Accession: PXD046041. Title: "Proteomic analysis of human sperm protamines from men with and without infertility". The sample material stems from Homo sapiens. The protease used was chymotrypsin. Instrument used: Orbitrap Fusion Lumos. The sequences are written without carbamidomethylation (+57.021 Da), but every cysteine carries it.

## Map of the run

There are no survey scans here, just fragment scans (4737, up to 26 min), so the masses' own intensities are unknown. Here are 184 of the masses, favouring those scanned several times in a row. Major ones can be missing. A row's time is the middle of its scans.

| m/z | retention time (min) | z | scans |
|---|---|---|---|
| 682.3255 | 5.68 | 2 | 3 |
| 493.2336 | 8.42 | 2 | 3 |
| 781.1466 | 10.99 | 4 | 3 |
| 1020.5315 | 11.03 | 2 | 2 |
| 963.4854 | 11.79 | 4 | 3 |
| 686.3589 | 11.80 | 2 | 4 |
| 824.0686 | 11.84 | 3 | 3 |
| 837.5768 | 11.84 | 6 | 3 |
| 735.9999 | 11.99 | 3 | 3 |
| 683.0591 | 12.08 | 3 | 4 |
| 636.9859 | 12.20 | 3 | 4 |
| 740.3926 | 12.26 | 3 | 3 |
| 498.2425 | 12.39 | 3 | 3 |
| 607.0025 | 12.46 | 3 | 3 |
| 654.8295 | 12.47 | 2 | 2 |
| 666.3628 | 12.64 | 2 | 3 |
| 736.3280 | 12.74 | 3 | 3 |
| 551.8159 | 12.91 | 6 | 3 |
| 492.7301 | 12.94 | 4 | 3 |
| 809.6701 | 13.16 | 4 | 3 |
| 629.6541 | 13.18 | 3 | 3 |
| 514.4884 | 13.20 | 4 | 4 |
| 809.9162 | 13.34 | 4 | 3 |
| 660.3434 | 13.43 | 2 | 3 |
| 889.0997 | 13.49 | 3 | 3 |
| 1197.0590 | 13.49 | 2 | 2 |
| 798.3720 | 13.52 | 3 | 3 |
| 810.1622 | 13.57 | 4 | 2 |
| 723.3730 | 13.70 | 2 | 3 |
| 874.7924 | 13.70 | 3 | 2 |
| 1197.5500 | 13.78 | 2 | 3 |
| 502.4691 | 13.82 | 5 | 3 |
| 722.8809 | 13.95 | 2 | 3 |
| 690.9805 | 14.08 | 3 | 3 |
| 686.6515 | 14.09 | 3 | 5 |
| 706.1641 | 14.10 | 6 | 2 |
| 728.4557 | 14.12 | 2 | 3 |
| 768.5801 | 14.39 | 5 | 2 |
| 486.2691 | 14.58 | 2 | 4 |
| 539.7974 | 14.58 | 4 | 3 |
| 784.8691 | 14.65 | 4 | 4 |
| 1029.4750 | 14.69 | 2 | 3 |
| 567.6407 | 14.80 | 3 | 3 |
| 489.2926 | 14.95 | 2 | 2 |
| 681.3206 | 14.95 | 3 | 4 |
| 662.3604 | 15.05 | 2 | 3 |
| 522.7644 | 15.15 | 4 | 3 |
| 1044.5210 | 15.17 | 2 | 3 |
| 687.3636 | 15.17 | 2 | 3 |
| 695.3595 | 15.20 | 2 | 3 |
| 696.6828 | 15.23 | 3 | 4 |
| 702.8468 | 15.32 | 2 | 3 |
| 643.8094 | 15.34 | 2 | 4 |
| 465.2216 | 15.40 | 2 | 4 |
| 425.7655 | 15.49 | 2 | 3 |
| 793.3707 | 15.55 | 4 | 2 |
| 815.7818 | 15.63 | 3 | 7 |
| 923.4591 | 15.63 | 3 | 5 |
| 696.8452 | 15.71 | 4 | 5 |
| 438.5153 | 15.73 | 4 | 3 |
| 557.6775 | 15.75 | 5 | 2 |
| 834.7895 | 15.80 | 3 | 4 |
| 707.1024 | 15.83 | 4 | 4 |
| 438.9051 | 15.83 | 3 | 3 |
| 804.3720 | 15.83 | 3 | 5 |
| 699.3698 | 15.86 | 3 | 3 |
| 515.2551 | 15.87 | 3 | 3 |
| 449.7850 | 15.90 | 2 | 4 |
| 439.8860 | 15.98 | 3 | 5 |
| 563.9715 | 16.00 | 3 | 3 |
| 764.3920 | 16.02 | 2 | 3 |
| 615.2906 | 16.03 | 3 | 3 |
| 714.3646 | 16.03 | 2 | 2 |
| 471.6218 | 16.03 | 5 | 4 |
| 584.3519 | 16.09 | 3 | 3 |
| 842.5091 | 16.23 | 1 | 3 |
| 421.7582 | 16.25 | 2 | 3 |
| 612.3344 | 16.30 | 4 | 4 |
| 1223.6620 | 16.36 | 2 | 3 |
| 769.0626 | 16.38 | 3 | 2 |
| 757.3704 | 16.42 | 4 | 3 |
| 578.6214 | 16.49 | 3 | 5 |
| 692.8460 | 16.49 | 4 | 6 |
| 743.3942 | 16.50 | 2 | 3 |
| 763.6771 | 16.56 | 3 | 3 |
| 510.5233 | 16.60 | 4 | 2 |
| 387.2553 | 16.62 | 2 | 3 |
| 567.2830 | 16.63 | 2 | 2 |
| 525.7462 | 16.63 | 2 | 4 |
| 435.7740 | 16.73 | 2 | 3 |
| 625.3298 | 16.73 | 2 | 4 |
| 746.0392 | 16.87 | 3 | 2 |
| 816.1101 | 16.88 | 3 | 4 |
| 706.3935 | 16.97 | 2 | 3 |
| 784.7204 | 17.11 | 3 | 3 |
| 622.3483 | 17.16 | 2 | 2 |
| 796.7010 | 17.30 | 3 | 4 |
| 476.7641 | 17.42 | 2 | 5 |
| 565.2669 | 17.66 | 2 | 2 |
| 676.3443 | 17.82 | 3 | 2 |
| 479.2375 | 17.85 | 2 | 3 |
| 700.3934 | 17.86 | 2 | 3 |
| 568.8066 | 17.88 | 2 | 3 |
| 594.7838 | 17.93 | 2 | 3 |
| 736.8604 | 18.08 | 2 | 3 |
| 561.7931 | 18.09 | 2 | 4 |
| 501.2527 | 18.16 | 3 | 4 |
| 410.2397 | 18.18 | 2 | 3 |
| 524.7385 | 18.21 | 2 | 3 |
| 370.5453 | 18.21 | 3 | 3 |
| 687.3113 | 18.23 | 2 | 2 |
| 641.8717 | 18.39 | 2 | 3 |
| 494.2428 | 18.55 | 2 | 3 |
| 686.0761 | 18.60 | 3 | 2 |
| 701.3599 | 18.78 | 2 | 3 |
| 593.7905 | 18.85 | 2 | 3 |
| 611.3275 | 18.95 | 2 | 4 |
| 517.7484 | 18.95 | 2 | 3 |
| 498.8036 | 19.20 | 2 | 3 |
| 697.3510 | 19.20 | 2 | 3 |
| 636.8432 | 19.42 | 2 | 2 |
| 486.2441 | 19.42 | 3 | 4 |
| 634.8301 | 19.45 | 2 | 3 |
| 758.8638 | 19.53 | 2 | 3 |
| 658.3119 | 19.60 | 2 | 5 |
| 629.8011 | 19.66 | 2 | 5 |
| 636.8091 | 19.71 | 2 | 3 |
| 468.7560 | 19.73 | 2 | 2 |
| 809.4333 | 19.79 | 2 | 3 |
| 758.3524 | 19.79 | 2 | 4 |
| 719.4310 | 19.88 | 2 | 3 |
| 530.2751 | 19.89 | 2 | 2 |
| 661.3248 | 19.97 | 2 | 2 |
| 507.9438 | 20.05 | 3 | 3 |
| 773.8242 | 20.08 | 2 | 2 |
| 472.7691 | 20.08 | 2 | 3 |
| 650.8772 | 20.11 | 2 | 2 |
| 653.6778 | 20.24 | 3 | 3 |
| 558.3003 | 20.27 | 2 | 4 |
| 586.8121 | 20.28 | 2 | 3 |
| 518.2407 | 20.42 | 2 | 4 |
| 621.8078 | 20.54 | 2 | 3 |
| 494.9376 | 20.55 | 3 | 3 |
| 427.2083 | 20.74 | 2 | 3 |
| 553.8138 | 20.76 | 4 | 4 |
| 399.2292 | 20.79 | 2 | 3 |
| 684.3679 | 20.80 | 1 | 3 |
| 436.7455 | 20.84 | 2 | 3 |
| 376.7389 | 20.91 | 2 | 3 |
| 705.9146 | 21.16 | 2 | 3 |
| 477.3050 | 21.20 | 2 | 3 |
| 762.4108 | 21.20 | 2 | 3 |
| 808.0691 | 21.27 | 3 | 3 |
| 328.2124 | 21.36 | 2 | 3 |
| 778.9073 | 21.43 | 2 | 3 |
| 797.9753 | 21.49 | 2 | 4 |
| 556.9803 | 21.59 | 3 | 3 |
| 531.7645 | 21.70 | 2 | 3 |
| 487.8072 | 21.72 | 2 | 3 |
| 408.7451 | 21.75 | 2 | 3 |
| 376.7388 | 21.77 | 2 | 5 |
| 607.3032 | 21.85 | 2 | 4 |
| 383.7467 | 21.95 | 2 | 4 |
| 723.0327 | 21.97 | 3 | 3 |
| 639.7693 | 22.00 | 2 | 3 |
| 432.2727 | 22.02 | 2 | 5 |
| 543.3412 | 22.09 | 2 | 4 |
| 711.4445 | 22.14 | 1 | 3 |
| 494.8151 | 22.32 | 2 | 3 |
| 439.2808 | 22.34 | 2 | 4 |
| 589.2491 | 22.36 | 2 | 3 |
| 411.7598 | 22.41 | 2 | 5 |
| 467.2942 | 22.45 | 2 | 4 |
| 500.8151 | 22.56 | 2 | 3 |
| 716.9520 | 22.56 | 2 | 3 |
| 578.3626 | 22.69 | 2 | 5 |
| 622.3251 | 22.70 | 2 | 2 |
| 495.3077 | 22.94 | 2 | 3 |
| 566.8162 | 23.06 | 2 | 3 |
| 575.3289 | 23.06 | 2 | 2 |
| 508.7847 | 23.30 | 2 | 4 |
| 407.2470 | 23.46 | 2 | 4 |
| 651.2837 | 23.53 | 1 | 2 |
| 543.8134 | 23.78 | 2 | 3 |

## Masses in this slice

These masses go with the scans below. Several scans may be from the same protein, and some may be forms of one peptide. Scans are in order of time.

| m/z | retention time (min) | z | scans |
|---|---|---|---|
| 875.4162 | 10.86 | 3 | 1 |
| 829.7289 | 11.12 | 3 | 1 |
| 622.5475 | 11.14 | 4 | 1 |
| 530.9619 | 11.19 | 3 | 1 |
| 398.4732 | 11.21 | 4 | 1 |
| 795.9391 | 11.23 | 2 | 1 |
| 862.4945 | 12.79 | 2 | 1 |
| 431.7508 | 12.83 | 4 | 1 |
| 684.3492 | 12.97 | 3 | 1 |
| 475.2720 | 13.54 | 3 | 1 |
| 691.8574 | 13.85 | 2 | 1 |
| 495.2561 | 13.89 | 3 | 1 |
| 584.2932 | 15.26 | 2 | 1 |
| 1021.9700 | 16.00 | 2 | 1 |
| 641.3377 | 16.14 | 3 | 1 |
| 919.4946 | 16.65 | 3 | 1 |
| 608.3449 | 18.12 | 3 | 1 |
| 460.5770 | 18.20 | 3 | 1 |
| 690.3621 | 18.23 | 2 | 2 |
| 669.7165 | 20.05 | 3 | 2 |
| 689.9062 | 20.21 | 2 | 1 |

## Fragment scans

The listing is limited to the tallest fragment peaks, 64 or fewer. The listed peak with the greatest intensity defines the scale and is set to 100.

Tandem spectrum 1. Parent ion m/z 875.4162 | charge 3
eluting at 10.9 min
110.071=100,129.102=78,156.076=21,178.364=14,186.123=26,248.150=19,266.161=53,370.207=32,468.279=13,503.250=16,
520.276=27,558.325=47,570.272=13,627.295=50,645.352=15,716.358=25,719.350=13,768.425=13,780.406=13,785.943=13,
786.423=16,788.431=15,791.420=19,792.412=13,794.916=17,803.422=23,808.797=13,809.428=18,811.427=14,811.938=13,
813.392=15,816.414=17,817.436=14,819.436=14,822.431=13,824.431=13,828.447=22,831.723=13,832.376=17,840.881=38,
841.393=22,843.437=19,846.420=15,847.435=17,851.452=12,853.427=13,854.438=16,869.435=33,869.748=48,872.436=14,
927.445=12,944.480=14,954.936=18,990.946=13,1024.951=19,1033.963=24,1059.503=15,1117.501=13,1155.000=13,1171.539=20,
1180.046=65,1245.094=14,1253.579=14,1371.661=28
Peak assignments: 110.071 (imm H) | 186.123 (int. KG) | 248.150 (b2-H2O) | 266.161 (b2) | 370.207 (int. PSGK) | 558.325 (y6) | 570.272 (b11²⁺) | 627.295 (b12²⁺) | 645.352 (y7) | 716.358 (b7) | 719.350 (b14²⁺) | 816.414 (y9) | 832.376 (b16-NH3²⁺) | 840.881 (b16²⁺) | 853.427 (b8) | 869.748 (precursor-NH3³⁺) | 927.445 (y10-NH3) | 944.480 (y10) | 954.936 (y19²⁺) | 1024.951 (b20-H2O²⁺) | 1033.963 (b20²⁺) | 1059.503 (y11) | 1117.501 (b22-NH3²⁺) | 1171.539 (y24-NH3²⁺) | 1180.046 (y24²⁺) | 1253.579 (b12) | 1371.661 (y14)
Call: HKGGQAHHGTQNPSQDQGNSPSGKGL (confidence 90%)

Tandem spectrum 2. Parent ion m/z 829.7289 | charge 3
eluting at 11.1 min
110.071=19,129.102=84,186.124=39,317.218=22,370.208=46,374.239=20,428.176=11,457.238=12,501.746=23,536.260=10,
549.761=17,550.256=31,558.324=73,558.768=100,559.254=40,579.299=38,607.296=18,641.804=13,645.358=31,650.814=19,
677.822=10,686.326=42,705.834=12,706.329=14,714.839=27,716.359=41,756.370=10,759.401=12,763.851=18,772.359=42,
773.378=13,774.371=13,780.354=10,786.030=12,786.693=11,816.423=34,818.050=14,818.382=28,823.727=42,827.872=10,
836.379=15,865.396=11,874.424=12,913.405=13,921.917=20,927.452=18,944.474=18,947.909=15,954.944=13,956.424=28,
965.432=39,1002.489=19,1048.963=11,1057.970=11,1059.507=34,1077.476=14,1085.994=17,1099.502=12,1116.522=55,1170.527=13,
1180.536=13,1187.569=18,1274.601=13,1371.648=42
Relative to scan 1, this peptide measures about 137.06 Da lighter. Shared peaks include scan 1's y6, y7, y9, y10, y11, y14 and y19²⁺. Moved by the same mass, divided by the ion's charge: scan 1's b7 to 579.299 (b6 here), b8 to 716.359 (b7 here), b11²⁺ to 501.746 (b10²⁺ here), b12 to 1116.522 (b11 here), b12²⁺ to 558.768 (b11²⁺ here).
Peak assignments: 110.071 (imm H) | 186.124 (b2) | 317.218 (y3) | 370.208 (int. PSGK) | 374.239 (y4) | 428.176 (int. PSQD) | 501.746 (b10²⁺) | 549.761 (b11-H2O²⁺) | 550.256 (b11-NH3²⁺) | 558.324 (y6) | 558.768 (b11²⁺) | 579.299 (b6) | 607.296 (b12²⁺) | 641.804 (b13-H2O²⁺) | 645.358 (y7) | 650.814 (b13²⁺) | 677.822 (y14-NH3²⁺) | 686.326 (y14²⁺) | 705.834 (b14-H2O²⁺) | 706.329 (b14-NH3²⁺) | 714.839 (b14²⁺) | 716.359 (b7) | 759.401 (y8) | 763.851 (b15-NH3²⁺) | 772.359 (b15²⁺) | 773.378 (b8) | 816.423 (y9) | 823.727 (precursor-H2O³⁺) | 827.872 (b16-NH3²⁺) | 836.379 (b16²⁺) | 874.424 (b9) | 913.405 (b18-NH3²⁺) | 921.917 (b18²⁺) | 927.452 (y10-NH3) | 944.474 (y10) | 954.944 (y19²⁺) | 956.424 (b19-H2O²⁺) | 965.432 (b19²⁺) | 1002.489 (b10) | 1048.963 (b21-NH3²⁺) | 1059.507 (y11) | 1077.476 (b22-NH3²⁺) | 1085.994 (b22²⁺) | 1099.502 (b11-NH3) | 1116.522 (b11) | 1170.527 (y12-NH3) | 1187.569 (y12) | 1274.601 (y13) | 1371.648 (y14)
Call: KGGQAHHGTQNPSQDQGNSPSGKGL (confidence 99%)

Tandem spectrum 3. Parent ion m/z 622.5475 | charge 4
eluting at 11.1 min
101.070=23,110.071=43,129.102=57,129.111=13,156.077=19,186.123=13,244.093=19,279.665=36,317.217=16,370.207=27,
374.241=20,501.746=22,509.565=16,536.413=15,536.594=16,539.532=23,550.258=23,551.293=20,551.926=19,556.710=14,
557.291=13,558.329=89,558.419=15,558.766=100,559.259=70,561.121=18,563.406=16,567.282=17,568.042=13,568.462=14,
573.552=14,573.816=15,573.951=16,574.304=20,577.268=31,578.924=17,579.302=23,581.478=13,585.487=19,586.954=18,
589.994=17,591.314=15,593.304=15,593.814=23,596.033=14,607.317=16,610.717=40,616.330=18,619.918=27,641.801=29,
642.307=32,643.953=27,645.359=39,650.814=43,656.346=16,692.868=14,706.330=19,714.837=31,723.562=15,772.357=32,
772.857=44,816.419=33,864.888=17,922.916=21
Same neutral mass as scan 2, in a different charge state and at about the same time. The peaks in common include scan 2's b13²⁺, b14²⁺, b15²⁺, y3, y4, y6, y7 and y9.
Peak assignments: 101.070 (imm Q) | 110.071 (imm H) | 186.123 (b2) | 244.093 (int. QD) | 279.665 (y6²⁺) | 317.217 (y3) | 370.207 (int. PSGK) | 374.241 (y4) | 501.746 (b10²⁺) | 550.258 (b11-NH3²⁺) | 558.329 (y6) | 558.766 (b11²⁺) | 579.302 (b6) | 641.801 (b13-H2O²⁺) | 642.307 (b13-NH3²⁺) | 643.953 (b19³⁺) | 645.359 (y7) | 650.814 (b13²⁺) | 706.330 (y21³⁺) | 714.837 (b14²⁺) | 772.357 (b15²⁺) | 772.857 (b15²⁺ M+1) | 816.419 (y9) | 864.888 (b17²⁺)
Call: KGGQAHHGTQNPSQDQGNSPSGKGL (confidence 99%)

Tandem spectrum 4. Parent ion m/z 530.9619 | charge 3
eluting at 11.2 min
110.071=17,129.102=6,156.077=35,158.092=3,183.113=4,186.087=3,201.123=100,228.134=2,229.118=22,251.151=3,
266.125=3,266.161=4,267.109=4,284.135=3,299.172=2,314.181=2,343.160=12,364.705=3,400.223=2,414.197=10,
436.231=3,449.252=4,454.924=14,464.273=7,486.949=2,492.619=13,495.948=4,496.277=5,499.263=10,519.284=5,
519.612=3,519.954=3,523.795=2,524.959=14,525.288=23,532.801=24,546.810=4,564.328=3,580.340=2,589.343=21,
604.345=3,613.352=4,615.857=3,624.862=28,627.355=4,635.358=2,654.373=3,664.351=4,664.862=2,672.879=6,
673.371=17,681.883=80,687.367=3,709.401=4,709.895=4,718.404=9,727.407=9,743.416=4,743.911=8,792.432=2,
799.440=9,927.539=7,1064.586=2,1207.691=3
Peak assignments: 110.071 (imm H) | 156.077 (y1) | 158.092 (int. NA-CO) | 186.087 (int. NA) | 201.123 (a2) | 228.134 (int. LN) | 229.118 (b2) | 251.151 (int. LH) | 266.125 (y2-H2O) | 266.161 (int. HK) | 267.109 (y2-NH3) | 284.135 (y2) | 299.172 (int. LNA) | 314.181 (y5²⁺) | 343.160 (b3) | 364.705 (y6²⁺) | 400.223 (y7²⁺) | 414.197 (b4) | 436.231 (int. NALH) | 454.924 (y12³⁺) | 464.273 (y8²⁺) | 492.619 (y13³⁺) | 499.263 (y4) | 523.795 (y9-H2O²⁺) | 524.959 (precursor-H2O³⁺) | 525.288 (precursor-NH3³⁺) | 532.801 (y9²⁺) | 546.810 (b10²⁺) | 580.340 (y10-H2O²⁺) | 589.343 (y10²⁺) | 615.857 (y11-H2O²⁺) | 624.862 (y11²⁺) | 627.355 (y5) | 654.373 (b12²⁺) | 672.879 (y12-H2O²⁺) | 673.371 (y12-NH3²⁺) | 681.883 (y12²⁺) | 709.401 (b13-H2O²⁺) | 709.895 (b13-NH3²⁺) | 718.404 (b13²⁺) | 792.432 (b7) | 799.440 (y7) | 927.539 (y8) | 1064.586 (y9)
Call: DLNALHKATKSKQH (confidence 99%)

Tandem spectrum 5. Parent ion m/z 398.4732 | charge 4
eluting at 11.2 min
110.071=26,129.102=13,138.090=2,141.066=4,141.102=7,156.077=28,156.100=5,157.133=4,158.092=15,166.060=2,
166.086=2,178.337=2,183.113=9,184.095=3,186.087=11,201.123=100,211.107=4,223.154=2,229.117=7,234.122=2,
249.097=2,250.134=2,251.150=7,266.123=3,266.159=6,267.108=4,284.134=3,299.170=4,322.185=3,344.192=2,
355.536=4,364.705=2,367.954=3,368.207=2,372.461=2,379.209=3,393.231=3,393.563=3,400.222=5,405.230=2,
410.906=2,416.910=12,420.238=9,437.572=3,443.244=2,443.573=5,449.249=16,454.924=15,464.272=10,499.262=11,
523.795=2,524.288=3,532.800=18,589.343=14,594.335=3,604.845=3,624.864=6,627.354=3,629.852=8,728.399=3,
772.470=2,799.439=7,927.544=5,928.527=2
Same neutral mass as scan 4, in a different charge state and at about the same time. Recurring here: scan 4's y7, y7²⁺, y8, y8²⁺, y9²⁺, y10²⁺, y11²⁺ and y12³⁺.
Peak assignments: 110.071 (imm H) | 156.077 (y1) | 158.092 (int. NA-CO) | 186.087 (int. NA) | 201.123 (a2) | 211.107 (b2-H2O) | 223.154 (int. LH-CO) | 229.117 (b2) | 250.134 (y4²⁺) | 251.150 (int. LH) | 266.123 (y2-H2O) | 266.159 (int. HK) | 267.108 (y2-NH3) | 284.134 (y2) | 299.170 (int. LNA) | 322.185 (int. ALH) | 344.192 (int. SKQ) | 355.536 (y9³⁺) | 364.705 (y6²⁺) | 393.231 (y10³⁺) | 393.563 (y10³⁺ M+1) | 400.222 (y7²⁺) | 416.910 (y11³⁺) | 454.924 (y12³⁺) | 464.272 (y8²⁺) | 499.262 (y4) | 523.795 (y9-H2O²⁺) | 524.288 (y9-NH3²⁺) | 532.800 (y9²⁺) | 589.343 (y10²⁺) | 624.864 (y11²⁺) | 627.354 (y5) | 728.399 (y6) | 799.439 (y7) | 927.544 (y8)
Call: DLNALHKATKSKQH (confidence 99%)

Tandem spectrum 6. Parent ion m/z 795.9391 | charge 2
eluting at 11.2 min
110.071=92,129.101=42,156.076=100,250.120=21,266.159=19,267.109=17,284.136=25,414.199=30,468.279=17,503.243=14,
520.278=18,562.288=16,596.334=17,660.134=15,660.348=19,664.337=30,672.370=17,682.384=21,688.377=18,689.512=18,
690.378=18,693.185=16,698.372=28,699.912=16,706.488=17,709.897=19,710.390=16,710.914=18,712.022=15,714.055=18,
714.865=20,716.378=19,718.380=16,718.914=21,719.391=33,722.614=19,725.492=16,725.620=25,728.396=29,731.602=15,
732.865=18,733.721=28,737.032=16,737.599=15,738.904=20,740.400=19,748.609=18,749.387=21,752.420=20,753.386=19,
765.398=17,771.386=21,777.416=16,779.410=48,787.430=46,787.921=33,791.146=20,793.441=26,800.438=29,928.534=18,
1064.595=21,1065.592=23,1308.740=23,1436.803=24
The same neutral mass as scan 5, in a different charge state and at about the same time. Recurring here: scan 5's y1, y2 and y6.
Peak assignments: 110.071 (imm H) | 156.076 (y1) | 267.109 (y2-NH3) | 284.136 (y2) | 414.199 (b4) | 664.337 (b6) | 709.897 (b13-NH3²⁺) | 710.390 (y6-H2O) | 728.396 (y6) | 787.430 (precursor-NH3²⁺) | 1064.595 (y9) | 1065.592 (y9 M+1)
Call: DLNALHKATKSKQH (confidence 75%); or something else (confidence 25%)

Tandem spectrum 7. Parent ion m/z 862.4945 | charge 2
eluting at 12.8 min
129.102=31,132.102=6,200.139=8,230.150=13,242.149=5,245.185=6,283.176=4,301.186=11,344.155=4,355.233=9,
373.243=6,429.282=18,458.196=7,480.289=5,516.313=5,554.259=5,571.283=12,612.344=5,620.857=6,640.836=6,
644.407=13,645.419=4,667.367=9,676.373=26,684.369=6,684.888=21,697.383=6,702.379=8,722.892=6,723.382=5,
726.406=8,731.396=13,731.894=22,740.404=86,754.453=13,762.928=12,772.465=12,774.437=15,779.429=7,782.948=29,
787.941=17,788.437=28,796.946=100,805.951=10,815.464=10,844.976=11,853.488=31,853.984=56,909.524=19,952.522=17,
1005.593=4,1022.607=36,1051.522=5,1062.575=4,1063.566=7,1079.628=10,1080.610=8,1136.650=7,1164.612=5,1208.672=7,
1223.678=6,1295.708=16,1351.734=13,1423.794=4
Peak assignments: 132.102 (y1) | 200.139 (b2) | 230.150 (int. TK) | 242.149 (int. QL) | 245.185 (y2) | 283.176 (b3-H2O) | 301.186 (b3) | 344.155 (int. SQQ) | 355.233 (y3-H2O) | 373.243 (y3) | 429.282 (b4) | 516.313 (b5) | 612.344 (b12²⁺) | 644.407 (b6) | 667.367 (b13-H2O²⁺) | 676.373 (b13²⁺) | 684.369 (y7-H2O) | 702.379 (y7) | 731.396 (b14-H2O²⁺) | 731.894 (b14-NH3²⁺) | 740.404 (b14²⁺) | 754.453 (b7-H2O) | 762.928 (y14²⁺) | 772.465 (b7) | 787.941 (b15-H2O²⁺) | 788.437 (b15-NH3²⁺) | 796.946 (b15²⁺) | 815.464 (y8) | 853.488 (precursor-H2O²⁺) | 853.984 (precursor-NH3²⁺) | 909.524 (b8) | 952.522 (y9) | 1022.607 (b9) | 1062.575 (y10-H2O) | 1079.628 (b10) | 1136.650 (b11) | 1208.672 (y11) | 1223.678 (b12) | 1295.708 (y12) | 1351.734 (b13) | 1423.794 (y13)
Call: KATKSKQHLGGSQQLL (confidence 99%)

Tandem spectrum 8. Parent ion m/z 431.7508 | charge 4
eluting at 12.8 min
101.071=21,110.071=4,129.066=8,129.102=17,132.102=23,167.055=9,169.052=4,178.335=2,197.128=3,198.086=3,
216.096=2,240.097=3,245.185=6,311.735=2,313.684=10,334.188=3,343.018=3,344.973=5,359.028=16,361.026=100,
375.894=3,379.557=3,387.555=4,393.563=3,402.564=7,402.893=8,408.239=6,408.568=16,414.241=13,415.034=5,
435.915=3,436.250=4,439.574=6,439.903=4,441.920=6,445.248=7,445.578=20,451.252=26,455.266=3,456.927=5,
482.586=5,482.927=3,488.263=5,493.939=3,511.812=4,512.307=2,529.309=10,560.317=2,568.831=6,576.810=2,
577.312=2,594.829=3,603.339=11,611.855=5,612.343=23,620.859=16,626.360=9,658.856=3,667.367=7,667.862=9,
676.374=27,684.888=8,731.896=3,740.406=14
Same neutral mass as scan 7, at another charge and at about the same time. The peaks in common include scan 7's b12²⁺, b13²⁺, b14²⁺, y1 and y2.
Peak assignments: 101.071 (imm Q) | 110.071 (imm H) | 132.102 (y1) | 245.185 (y2) | 379.557 (b11³⁺) | 408.568 (b12³⁺) | 451.252 (b13³⁺) | 455.266 (b8²⁺) | 493.939 (b14³⁺) | 511.812 (b9²⁺) | 560.317 (b11-NH3²⁺) | 568.831 (b11²⁺) | 603.339 (b12-H2O²⁺) | 612.343 (b12²⁺) | 667.367 (b13-H2O²⁺) | 667.862 (b13-NH3²⁺) | 676.374 (b13²⁺) | 731.896 (b14-NH3²⁺) | 740.406 (b14²⁺)
Call: KATKSKQHLGGSQQLL (confidence 90%)

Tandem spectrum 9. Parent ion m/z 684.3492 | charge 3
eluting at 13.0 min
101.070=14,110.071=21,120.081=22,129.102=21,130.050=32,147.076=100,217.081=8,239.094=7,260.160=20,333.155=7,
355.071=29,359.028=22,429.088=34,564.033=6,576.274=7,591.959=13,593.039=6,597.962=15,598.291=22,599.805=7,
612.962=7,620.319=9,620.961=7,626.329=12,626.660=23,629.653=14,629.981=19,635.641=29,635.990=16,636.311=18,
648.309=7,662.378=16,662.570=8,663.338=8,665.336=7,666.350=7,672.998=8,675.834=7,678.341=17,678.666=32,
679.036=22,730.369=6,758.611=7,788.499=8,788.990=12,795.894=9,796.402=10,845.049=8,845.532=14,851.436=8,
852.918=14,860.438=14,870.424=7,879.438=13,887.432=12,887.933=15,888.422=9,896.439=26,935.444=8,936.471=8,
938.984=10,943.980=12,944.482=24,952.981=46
Peak assignments: 101.070 (imm Q) | 110.071 (imm H) | 120.081 (imm F) | 130.050 (y1-NH3) | 147.076 (y1) | 260.160 (y2) | 333.155 (b3) | 576.274 (b5) | 599.805 (b10²⁺) | 665.336 (y12-H2O²⁺) | 678.341 (precursor-H2O³⁺) | 678.666 (precursor-NH3³⁺) | 795.894 (y14²⁺) | 796.402 (y14²⁺ M+1) | 851.436 (y15-NH3²⁺) | 852.918 (b15²⁺) | 887.432 (b16-H2O²⁺) | 887.933 (b16-NH3²⁺) | 896.439 (b16²⁺) | 943.980 (b17-H2O²⁺) | 944.482 (b17-NH3²⁺) | 952.981 (b17²⁺)
Call: FGQKDQQHTKSKGSFSIQ (confidence 90%)

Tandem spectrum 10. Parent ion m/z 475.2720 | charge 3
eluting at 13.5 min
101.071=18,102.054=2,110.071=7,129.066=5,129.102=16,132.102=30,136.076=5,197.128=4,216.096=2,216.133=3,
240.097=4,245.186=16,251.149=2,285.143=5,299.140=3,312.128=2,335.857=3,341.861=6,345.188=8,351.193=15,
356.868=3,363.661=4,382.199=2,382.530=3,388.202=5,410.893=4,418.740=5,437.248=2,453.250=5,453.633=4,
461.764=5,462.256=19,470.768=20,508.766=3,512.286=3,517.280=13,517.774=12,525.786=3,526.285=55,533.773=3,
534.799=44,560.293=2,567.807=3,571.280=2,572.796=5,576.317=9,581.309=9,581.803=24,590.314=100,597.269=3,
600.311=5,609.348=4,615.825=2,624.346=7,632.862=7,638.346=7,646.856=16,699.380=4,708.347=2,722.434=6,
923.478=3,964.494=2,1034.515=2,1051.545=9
Relative to scan 8, this peptide measures about 300.18 Da lighter. Recurring here: scan 8's y1 and y2. Shifted by that mass, divided by the ion's charge: scan 8's b11²⁺ to 418.740 (b8²⁺ here), b12²⁺ to 462.256 (b9²⁺ here), b13²⁺ to 526.285 (b10²⁺ here), b14²⁺ to 590.314 (b11²⁺ here).
Peak assignments: 101.071 (imm Q) | 110.071 (imm H) | 132.102 (y1) | 216.096 (int. SQ) | 216.133 (b2) | 245.186 (y2) | 251.149 (int. HL) | 418.740 (b8²⁺) | 453.250 (b9-H2O²⁺) | 462.256 (b9²⁺) | 517.280 (b10-H2O²⁺) | 517.774 (b10-NH3²⁺) | 526.285 (b10²⁺) | 581.309 (b11-H2O²⁺) | 581.803 (b11-NH3²⁺) | 590.314 (b11²⁺) | 609.348 (b5) | 638.346 (b12-NH3²⁺) | 646.856 (b12²⁺) | 722.434 (b6)
Call: KSKQHLGGSQQLL (confidence 99%)

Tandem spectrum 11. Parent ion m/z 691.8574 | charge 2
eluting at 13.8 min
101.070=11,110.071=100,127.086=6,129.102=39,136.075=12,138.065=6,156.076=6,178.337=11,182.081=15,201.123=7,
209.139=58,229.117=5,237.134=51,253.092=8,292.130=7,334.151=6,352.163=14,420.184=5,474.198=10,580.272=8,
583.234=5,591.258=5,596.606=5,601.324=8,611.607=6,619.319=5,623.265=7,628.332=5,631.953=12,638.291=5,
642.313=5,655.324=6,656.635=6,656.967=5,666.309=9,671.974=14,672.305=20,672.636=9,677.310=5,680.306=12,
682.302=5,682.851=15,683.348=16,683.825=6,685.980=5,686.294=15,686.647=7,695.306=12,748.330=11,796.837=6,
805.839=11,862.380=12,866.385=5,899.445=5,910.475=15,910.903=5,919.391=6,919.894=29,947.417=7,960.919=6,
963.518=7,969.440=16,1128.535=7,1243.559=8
Peak assignments: no ion series assigned
Call: no confident match

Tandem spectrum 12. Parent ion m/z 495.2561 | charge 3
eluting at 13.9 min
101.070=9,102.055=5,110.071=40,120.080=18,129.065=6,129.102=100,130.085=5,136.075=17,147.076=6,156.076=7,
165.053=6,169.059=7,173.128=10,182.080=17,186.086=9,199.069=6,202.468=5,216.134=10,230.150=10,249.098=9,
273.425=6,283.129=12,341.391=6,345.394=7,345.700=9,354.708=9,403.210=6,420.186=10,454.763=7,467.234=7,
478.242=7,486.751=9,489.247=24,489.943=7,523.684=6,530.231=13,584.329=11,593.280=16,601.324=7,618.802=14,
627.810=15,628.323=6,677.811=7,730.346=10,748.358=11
Peak assignments: 101.070 (imm Q) | 110.071 (imm H) | 120.080 (imm F) | 136.075 (imm Y) | 182.080 (y1) | 216.134 (int. KS) | 230.150 (b2) | 283.129 (y2) | 403.210 (b8-H2O²⁺) | 420.186 (y3) | 489.247 (precursor-H2O³⁺) | 530.231 (y4-H2O) | 601.324 (b11²⁺) | 618.802 (y11-H2O²⁺) | 627.810 (y11²⁺) | 730.346 (y6-H2O) | 748.358 (y6)
Call: TKSKGSFSIQHTY (confidence 90%)

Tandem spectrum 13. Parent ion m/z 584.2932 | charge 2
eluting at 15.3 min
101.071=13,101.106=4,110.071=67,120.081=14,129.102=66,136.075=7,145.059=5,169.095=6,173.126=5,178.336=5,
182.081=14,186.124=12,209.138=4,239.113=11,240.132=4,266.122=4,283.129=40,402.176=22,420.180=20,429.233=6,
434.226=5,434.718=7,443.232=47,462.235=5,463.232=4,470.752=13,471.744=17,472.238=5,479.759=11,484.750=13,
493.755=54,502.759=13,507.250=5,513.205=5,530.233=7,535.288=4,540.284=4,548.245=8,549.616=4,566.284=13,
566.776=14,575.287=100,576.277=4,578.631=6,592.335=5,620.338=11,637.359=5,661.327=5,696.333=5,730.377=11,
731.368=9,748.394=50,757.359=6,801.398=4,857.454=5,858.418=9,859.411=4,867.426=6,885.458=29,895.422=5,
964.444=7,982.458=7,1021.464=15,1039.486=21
Against scan 12, this peptide measures about 316.17 Da lighter. Recurring here: that scan's y1, y2 and y3. Moved by the same mass, divided by the ion's charge: scan 12's b11²⁺ to 443.232 (b8²⁺ here).
Peak assignments: 101.071 (imm Q) | 101.106 (a1) | 110.071 (imm H) | 120.081 (imm F) | 136.075 (imm Y) | 145.059 (int. GS) | 169.095 (b2-NH3) | 182.081 (y1) | 186.124 (b2) | 239.113 (int. HT) | 266.122 (int. QH) | 283.129 (y2) | 402.176 (y3-H2O) | 420.180 (y3) | 434.226 (b8-H2O²⁺) | 434.718 (b8-NH3²⁺) | 443.232 (b8²⁺) | 484.750 (b9-H2O²⁺) | 493.755 (b9²⁺) | 507.250 (b5) | 530.233 (y4-H2O) | 548.245 (y4) | 575.287 (precursor-H2O²⁺) | 620.338 (b6) | 661.327 (y5) | 730.377 (b7-H2O) | 731.368 (b7-NH3) | 748.394 (b7) | 885.458 (b8) | 895.422 (y7) | 964.444 (y8-H2O) | 982.458 (y8) | 1021.464 (y9-H2O) | 1039.486 (y9)
Call: KGSFSIQHTY (confidence 99%)

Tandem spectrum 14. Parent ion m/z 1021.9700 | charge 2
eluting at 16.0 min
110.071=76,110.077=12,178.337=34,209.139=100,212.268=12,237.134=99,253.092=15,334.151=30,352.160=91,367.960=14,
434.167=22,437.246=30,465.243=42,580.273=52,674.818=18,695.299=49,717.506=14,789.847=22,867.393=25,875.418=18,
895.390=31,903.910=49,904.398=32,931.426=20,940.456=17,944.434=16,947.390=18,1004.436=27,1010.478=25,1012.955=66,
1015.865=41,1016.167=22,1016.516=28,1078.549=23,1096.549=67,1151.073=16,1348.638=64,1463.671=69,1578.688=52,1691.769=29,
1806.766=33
Peak assignments: 110.071 (imm H) | 209.139 (a2) | 237.134 (b2) | 253.092 (int. DH) | 334.151 (b3-H2O) | 352.160 (b3) | 437.246 (a4) | 465.243 (b4) | 580.273 (b5) | 674.818 (y10²⁺) | 695.299 (b6) | 789.847 (y12²⁺) | 867.393 (b14²⁺) | 895.390 (y14-NH3²⁺) | 903.910 (y14²⁺) | 931.426 (b15²⁺) | 944.434 (y15-H2O²⁺) | 947.390 (b8) | 1012.955 (precursor-H2O²⁺) | 1078.549 (y8-H2O) | 1096.549 (y8) | 1348.638 (y10) | 1463.671 (y11) | 1578.688 (y12) | 1691.769 (y13)
Call: HVDIN[+0.9840]DHDWTRKSQQY (confidence 98%)

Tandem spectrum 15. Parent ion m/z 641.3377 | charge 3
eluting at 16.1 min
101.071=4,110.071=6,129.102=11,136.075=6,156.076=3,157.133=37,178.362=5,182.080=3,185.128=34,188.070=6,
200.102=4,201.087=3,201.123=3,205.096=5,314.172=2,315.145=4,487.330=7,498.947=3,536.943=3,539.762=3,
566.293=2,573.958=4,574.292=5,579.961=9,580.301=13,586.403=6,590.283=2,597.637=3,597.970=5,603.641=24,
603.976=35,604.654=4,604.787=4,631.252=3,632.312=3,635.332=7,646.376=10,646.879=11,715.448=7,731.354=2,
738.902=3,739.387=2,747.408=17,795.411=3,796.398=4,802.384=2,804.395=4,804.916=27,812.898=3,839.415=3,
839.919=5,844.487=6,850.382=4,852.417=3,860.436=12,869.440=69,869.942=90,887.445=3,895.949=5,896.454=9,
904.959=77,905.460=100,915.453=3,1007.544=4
Peak assignments: 136.075 (imm Y) | 157.133 (a2) | 185.128 (b2) | 201.087 (int. AE) | 314.172 (b3) | 487.330 (y4) | 539.762 (b9²⁺) | 579.961 (y14³⁺) | 586.403 (y5) | 603.641 (y15³⁺) | 603.976 (y15³⁺ M+1) | 631.252 (b6) | 635.332 (precursor-H2O³⁺) | 646.376 (y10²⁺) | 646.879 (y10²⁺ M+1) | 715.448 (y6) | 738.902 (y12-NH3²⁺) | 747.408 (y12²⁺) | 796.398 (y13-NH3²⁺) | 804.916 (y13²⁺) | 844.487 (y7) | 860.436 (y14-H2O²⁺) | 869.440 (y14²⁺) | 869.942 (y14²⁺ M+1) | 887.445 (b15-NH3²⁺) | 895.949 (b15²⁺) | 896.454 (y15-NH3²⁺) | 904.959 (y15²⁺) | 905.460 (y15²⁺ M+1) | 915.453 (b8) | 1007.544 (y8)
Call: IAEDSDRKYEEVARKL (confidence 99%)

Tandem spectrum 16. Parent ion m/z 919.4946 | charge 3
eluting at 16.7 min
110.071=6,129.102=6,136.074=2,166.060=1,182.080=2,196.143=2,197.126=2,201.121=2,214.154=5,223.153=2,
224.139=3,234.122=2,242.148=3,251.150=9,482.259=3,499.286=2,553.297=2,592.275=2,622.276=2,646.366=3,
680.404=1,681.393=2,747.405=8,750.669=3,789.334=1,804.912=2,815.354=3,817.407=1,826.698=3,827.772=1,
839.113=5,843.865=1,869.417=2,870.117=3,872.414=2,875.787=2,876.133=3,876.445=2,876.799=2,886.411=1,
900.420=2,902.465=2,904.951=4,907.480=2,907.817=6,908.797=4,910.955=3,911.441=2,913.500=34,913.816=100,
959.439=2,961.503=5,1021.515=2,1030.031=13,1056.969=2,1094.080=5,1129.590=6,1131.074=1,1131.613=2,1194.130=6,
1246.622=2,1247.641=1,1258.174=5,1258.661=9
Relative to scan 15, this peptide measures about 834.47 Da heavier. Recurring here: scan 15's y10²⁺, y12²⁺, y13²⁺ and y15²⁺.
Peak assignments: 110.071 (imm H) | 136.074 (imm Y) | 214.154 (a2) | 223.153 (int. HI-CO) | 224.139 (b2-H2O) | 242.148 (b2) | 251.150 (int. HI) | 482.259 (b4-NH3) | 499.286 (b4) | 553.297 (b5-NH3) | 646.366 (y10²⁺) | 680.404 (b6-H2O) | 681.393 (b6-NH3) | 747.405 (y12²⁺) | 804.912 (y13²⁺) | 839.113 (y21³⁺) | 876.799 (y22³⁺) | 904.951 (y15²⁺) | 913.500 (precursor-H2O³⁺) | 913.816 (precursor-NH3³⁺) | 961.503 (y16²⁺) | 1021.515 (b17²⁺) | 1030.031 (y17²⁺) | 1094.080 (y18²⁺) | 1129.590 (y19²⁺) | 1131.613 (b10-NH3) | 1194.130 (y20²⁺) | 1246.622 (b11-NH3) | 1258.174 (y21²⁺)
Call: QLKEAKHIAEDSDRKYEEVARKL (confidence 99%)

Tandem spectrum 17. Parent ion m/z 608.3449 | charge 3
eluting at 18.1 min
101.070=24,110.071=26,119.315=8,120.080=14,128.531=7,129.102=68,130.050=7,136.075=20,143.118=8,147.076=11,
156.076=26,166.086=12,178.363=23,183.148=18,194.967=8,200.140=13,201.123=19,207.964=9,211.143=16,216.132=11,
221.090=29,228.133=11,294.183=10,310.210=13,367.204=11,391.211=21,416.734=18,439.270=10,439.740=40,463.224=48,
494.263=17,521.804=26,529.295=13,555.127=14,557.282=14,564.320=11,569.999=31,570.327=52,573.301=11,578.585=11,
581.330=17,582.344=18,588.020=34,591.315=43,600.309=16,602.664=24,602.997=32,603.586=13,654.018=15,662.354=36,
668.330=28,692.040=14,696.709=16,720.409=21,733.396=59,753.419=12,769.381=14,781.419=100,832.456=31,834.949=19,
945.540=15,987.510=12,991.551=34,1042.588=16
Peak assignments: 183.148 (int. IP-CO) | 200.140 (int. AK) | 201.123 (a2) | 211.143 (int. IP) | 216.132 (int. KS) | 310.210 (int. PIV) | 367.204 (y7²⁺) | 391.211 (b7²⁺) | 416.734 (y8²⁺) | 439.740 (b8²⁺) | 463.224 (y4) | 521.804 (y10²⁺) | 569.999 (y16³⁺) | 573.301 (y5-H2O) | 581.330 (b11²⁺) | 591.315 (y5) | 602.664 (precursor-NH3³⁺) | 602.997 (precursor-NH3³⁺ M+1) | 662.354 (y6) | 668.330 (b6) | 733.396 (y7) | 753.419 (a7) | 781.419 (b7) | 832.456 (y8) | 945.540 (y9) | 991.551 (b9) | 1042.588 (y10)
Call: DLRPDAIPIVAAKSSRN (confidence 99%)

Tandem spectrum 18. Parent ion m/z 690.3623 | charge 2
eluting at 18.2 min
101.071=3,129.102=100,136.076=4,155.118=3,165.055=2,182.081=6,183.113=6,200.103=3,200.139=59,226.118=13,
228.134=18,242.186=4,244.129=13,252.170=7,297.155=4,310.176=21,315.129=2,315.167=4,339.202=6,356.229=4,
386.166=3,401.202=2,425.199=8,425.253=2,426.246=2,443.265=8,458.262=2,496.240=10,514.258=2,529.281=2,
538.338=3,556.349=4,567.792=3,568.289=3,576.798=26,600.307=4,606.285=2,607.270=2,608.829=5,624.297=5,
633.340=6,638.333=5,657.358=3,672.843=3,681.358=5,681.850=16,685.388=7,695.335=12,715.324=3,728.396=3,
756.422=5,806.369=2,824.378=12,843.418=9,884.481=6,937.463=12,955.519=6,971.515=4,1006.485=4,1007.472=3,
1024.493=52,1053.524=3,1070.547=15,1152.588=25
Peak assignments: 101.071 (imm Q) | 136.076 (imm Y) | 182.081 (y1) | 200.103 (int. AQ) | 200.139 (a2) | 228.134 (b2) | 242.186 (int. LK) | 244.129 (int. DK) | 310.176 (y2) | 315.129 (int. QAD) | 315.167 (int. ADK) | 339.202 (b3-NH3) | 356.229 (b3) | 386.166 (int. AQAD) | 401.202 (int. SLEA) | 425.199 (y3) | 425.253 (b4-H2O) | 443.265 (b4) | 458.262 (int. KSLE) | 496.240 (y4) | 538.338 (b5-H2O) | 556.349 (b5) | 567.792 (y10-H2O²⁺) | 568.289 (y10-NH3²⁺) | 576.798 (y10²⁺) | 606.285 (y5-H2O) | 607.270 (y5-NH3) | 624.297 (y5) | 633.340 (y11²⁺) | 681.358 (precursor-H2O²⁺) | 681.850 (precursor-NH3²⁺) | 685.388 (b6) | 695.335 (y6) | 756.422 (b7) | 806.369 (y7-H2O) | 824.378 (y7) | 884.481 (b8) | 937.463 (y8) | 955.519 (b9) | 1006.485 (y9-H2O) | 1007.472 (y9-NH3) | 1024.493 (y9) | 1053.524 (b10-NH3) | 1070.547 (b10) | 1152.588 (y10)
Call: NLKSLEAQADKY (confidence 99%)

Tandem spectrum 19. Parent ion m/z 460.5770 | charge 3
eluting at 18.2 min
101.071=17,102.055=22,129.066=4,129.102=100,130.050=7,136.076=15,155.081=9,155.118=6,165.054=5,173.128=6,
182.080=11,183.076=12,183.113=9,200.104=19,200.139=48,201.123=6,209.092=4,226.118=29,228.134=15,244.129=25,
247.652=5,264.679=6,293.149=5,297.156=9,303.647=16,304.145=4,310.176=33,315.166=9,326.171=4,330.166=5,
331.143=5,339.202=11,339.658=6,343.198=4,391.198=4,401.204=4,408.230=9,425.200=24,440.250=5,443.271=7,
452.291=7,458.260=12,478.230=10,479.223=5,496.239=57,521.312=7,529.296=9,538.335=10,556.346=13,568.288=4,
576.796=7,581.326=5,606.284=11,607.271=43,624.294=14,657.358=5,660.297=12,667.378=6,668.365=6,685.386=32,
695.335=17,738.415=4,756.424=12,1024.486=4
Same neutral mass as scan 18, in a different charge state and at about the same time. The peaks in common include that scan's y1, y2, y3, y4, y5, y6, y9 and y10²⁺.
Peak assignments: 101.071 (imm Q) | 102.055 (imm E) | 136.076 (imm Y) | 173.128 (int. SL-CO) | 182.080 (y1) | 183.113 (int. SL-H2O) | 200.104 (int. AQ) | 200.139 (a2) | 201.123 (int. SL) | 228.134 (b2) | 244.129 (int. DK) | 293.149 (y2-NH3) | 303.647 (y5-H2O²⁺) | 310.176 (y2) | 315.166 (int. ADK) | 330.166 (int. SLE) | 339.202 (b3-NH3) | 339.658 (y6-NH3²⁺) | 343.198 (b6²⁺) | 401.204 (int. SLEA) | 425.200 (y3) | 458.260 (int. KSLE) | 478.230 (y4-H2O) | 496.239 (y4) | 538.335 (b5-H2O) | 556.346 (b5) | 568.288 (y10-NH3²⁺) | 576.796 (y10²⁺) | 606.284 (y5-H2O) | 607.271 (y5-NH3) | 624.294 (y5) | 667.378 (b6-H2O) | 668.365 (b6-NH3) | 685.386 (b6) | 695.335 (y6) | 738.415 (b7-H2O) | 756.424 (b7) | 1024.486 (y9)
Call: NLKSLEAQADKY (confidence 99%)

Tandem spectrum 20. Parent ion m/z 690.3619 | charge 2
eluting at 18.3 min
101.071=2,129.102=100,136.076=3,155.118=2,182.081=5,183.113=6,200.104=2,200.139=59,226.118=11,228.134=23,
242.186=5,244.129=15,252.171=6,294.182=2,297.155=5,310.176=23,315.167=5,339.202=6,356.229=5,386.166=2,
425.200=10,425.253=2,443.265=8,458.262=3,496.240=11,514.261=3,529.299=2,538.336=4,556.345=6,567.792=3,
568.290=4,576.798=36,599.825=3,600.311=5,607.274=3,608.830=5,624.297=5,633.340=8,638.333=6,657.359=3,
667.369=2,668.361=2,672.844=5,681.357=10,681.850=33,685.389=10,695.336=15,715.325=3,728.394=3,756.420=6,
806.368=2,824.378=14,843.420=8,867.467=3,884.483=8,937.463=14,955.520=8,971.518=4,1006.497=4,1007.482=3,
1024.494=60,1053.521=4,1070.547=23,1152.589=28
The same neutral mass as scan 19, at another charge and at about the same time. Recurring here: scan 19's y1, y2, y3, y4, y5, y6, y9 and y10²⁺.
Peak assignments: 101.071 (imm Q) | 136.076 (imm Y) | 182.081 (y1) | 200.104 (int. AQ) | 200.139 (a2) | 228.134 (b2) | 242.186 (int. LK) | 244.129 (int. DK) | 310.176 (y2) | 315.167 (int. ADK) | 339.202 (b3-NH3) | 356.229 (b3) | 386.166 (int. AQAD) | 425.200 (y3) | 425.253 (b4-H2O) | 443.265 (b4) | 458.262 (int. KSLE) | 496.240 (y4) | 538.336 (b5-H2O) | 556.345 (b5) | 567.792 (y10-H2O²⁺) | 568.290 (y10-NH3²⁺) | 576.798 (y10²⁺) | 599.825 (b11²⁺) | 607.274 (y5-NH3) | 624.297 (y5) | 633.340 (y11²⁺) | 668.361 (b6-NH3) | 681.357 (precursor-H2O²⁺) | 681.850 (precursor-NH3²⁺) | 685.389 (b6) | 695.336 (y6) | 756.420 (b7) | 806.368 (y7-H2O) | 824.378 (y7) | 884.483 (b8) | 937.463 (y8) | 955.520 (b9) | 1024.494 (y9) | 1053.521 (b10-NH3) | 1070.547 (b10) | 1152.589 (y10)
Call: NLKSLEAQADKY (confidence 99%)

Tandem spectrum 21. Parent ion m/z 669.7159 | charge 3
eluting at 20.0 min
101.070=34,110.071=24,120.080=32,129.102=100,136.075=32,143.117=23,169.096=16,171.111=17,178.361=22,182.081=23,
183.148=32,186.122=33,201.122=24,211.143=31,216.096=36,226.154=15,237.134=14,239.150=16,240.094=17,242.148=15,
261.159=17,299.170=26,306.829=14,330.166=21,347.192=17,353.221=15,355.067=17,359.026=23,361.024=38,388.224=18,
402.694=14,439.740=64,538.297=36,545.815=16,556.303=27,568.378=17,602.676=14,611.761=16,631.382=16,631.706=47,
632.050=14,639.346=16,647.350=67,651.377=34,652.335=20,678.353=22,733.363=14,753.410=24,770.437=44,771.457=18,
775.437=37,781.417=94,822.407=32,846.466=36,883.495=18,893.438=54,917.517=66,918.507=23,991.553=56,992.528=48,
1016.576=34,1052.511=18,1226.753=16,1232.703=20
Compared with scan 17, this peptide measures about 184.11 Da heavier. Shared peaks include that scan's b7, b8²⁺ and b9. Shifted by that mass: scan 17's y4 to 647.350 (y6 here), y5 to 775.437 (y7 here), y6 to 846.466 (y8 here), y7 to 917.517 (y9 here), y8 to 1016.576 (y10 here).
Peak assignments: 201.122 (a2) | 242.148 (int. VAA) | 299.170 (y3-H2O) | 388.224 (y7²⁺) | 439.740 (b8²⁺) | 545.815 (b10²⁺) | 647.350 (y6) | 775.437 (y7) | 781.417 (b7) | 846.466 (y8) | 917.517 (y9) | 991.553 (b9) | 1016.576 (y10) | 1232.703 (b12)
Call: DLRPDAIPIVAAKSSRNIA (confidence 90%)

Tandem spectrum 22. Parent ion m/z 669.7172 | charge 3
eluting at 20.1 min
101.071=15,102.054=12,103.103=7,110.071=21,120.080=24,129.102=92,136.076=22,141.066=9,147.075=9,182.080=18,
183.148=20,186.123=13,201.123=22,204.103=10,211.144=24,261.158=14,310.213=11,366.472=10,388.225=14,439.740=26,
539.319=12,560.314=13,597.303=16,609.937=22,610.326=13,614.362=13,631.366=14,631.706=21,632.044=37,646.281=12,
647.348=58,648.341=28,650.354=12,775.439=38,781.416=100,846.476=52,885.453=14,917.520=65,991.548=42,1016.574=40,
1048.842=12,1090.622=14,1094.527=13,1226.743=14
Same precursor as scan 21 and at about the same time. The peaks in common include scan 21's b8²⁺, b9, y6, y7, y7²⁺, y8, y9 and y10.
Peak assignments: 183.148 (int. IP-CO) | 201.123 (a2) | 211.144 (int. IP) | 310.213 (int. PIV) | 388.225 (y7²⁺) | 439.740 (b8²⁺) | 560.314 (y5) | 597.303 (b5) | 647.348 (y6) | 775.439 (y7) | 781.416 (b7) | 846.476 (y8) | 917.520 (y9) | 991.548 (b9) | 1016.574 (y10) | 1090.622 (b10)
Call: DLRPDAIPIVAAKSSRNIA (confidence 99%)

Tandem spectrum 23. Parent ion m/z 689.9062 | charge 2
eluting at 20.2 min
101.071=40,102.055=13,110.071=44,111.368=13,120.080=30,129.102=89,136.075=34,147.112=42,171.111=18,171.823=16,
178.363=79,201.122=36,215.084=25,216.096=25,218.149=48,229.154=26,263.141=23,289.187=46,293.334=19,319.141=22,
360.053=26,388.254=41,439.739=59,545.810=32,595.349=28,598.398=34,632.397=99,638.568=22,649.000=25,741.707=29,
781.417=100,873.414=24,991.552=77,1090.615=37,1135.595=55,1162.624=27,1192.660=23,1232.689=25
Relative to scan 17, this peptide measures about 444.22 Da lighter. The peaks in common include that scan's b7, b8²⁺ and b9. Moved by the same mass: scan 17's y7 to 289.187 (y3 here).
Peak assignments: 129.102 (y1-H2O) | 147.112 (y1) | 171.111 (int. VA) | 201.122 (a2) | 218.149 (y2) | 289.187 (y3) | 388.254 (y4) | 439.739 (b8²⁺) | 545.810 (b10²⁺) | 598.398 (y6) | 632.397 (y12²⁺) | 781.417 (b7) | 991.552 (b9) | 1090.615 (b10) | 1232.689 (b12)
Call: DLRPDAIPIVAAK (confidence 99%)

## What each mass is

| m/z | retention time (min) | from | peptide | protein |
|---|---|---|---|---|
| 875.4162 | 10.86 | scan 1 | HKGGQAHHGTQNPSQDQGNSPSGKGL | SEMG2 |
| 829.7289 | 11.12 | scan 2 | KGGQAHHGTQNPSQDQGNSPSGKGL | SEMG2 |
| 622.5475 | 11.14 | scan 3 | KGGQAHHGTQNPSQDQGNSPSGKGL | SEMG2 |
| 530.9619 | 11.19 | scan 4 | DLNALHKATKSKQH | SEMG2 |
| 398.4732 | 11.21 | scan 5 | DLNALHKATKSKQH | SEMG2 |
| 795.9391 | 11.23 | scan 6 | DLNALHKATKSKQH (uncertain) | SEMG2, if the peptide is right |
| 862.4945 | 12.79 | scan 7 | KATKSKQHLGGSQQLL | SEMG2 |
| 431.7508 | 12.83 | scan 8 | KATKSKQHLGGSQQLL | SEMG2 |
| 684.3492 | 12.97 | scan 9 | FGQKDQQHTKSKGSFSIQ | SEMG2 |
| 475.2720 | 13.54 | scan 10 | KSKQHLGGSQQLL | SEMG2 |
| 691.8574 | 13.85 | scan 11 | no label | - |
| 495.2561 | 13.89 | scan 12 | TKSKGSFSIQHTY | SEMG2 |
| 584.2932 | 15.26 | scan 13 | KGSFSIQHTY | SEMG2 |
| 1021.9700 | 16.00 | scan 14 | HVDIN[+0.9840]DHDWTRKSQQY | SEMG2 |
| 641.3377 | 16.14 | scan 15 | IAEDSDRKYEEVARKL | TPM2 |
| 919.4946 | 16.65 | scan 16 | QLKEAKHIAEDSDRKYEEVARKL | TPM2 |
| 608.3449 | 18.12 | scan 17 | DLRPDAIPIVAAKSSRN | NEB |
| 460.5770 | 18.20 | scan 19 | NLKSLEAQADKY | TPM2 |
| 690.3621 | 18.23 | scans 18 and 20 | NLKSLEAQADKY | TPM2 |
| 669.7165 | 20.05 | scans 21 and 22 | DLRPDAIPIVAAKSSRNIA | NEB |
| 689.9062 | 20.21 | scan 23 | DLRPDAIPIVAAK | NEB |

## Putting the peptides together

- Scans 1, 2, 3, 4, 5, 7, 8, 9, 10, 12, 13 and 14: 9 peptides of Semenogelin-2 (SEMG2, Q02383). These scans cover residues 49-107 and 130-155 of its 582 residues. Scan 6 may belong here too.
- Scans 15, 16, 18, 19 and 20: 3 peptides of Tropomyosin beta chain (TPM2, P07951). These scans cover residues 147-169 and 203-214 of its 284 residues.
- Scans 17, 21, 22 and 23: 3 peptides of Nebulin (NEB, P20929). These scans cover residues 1553-1571 of its 8525 residues.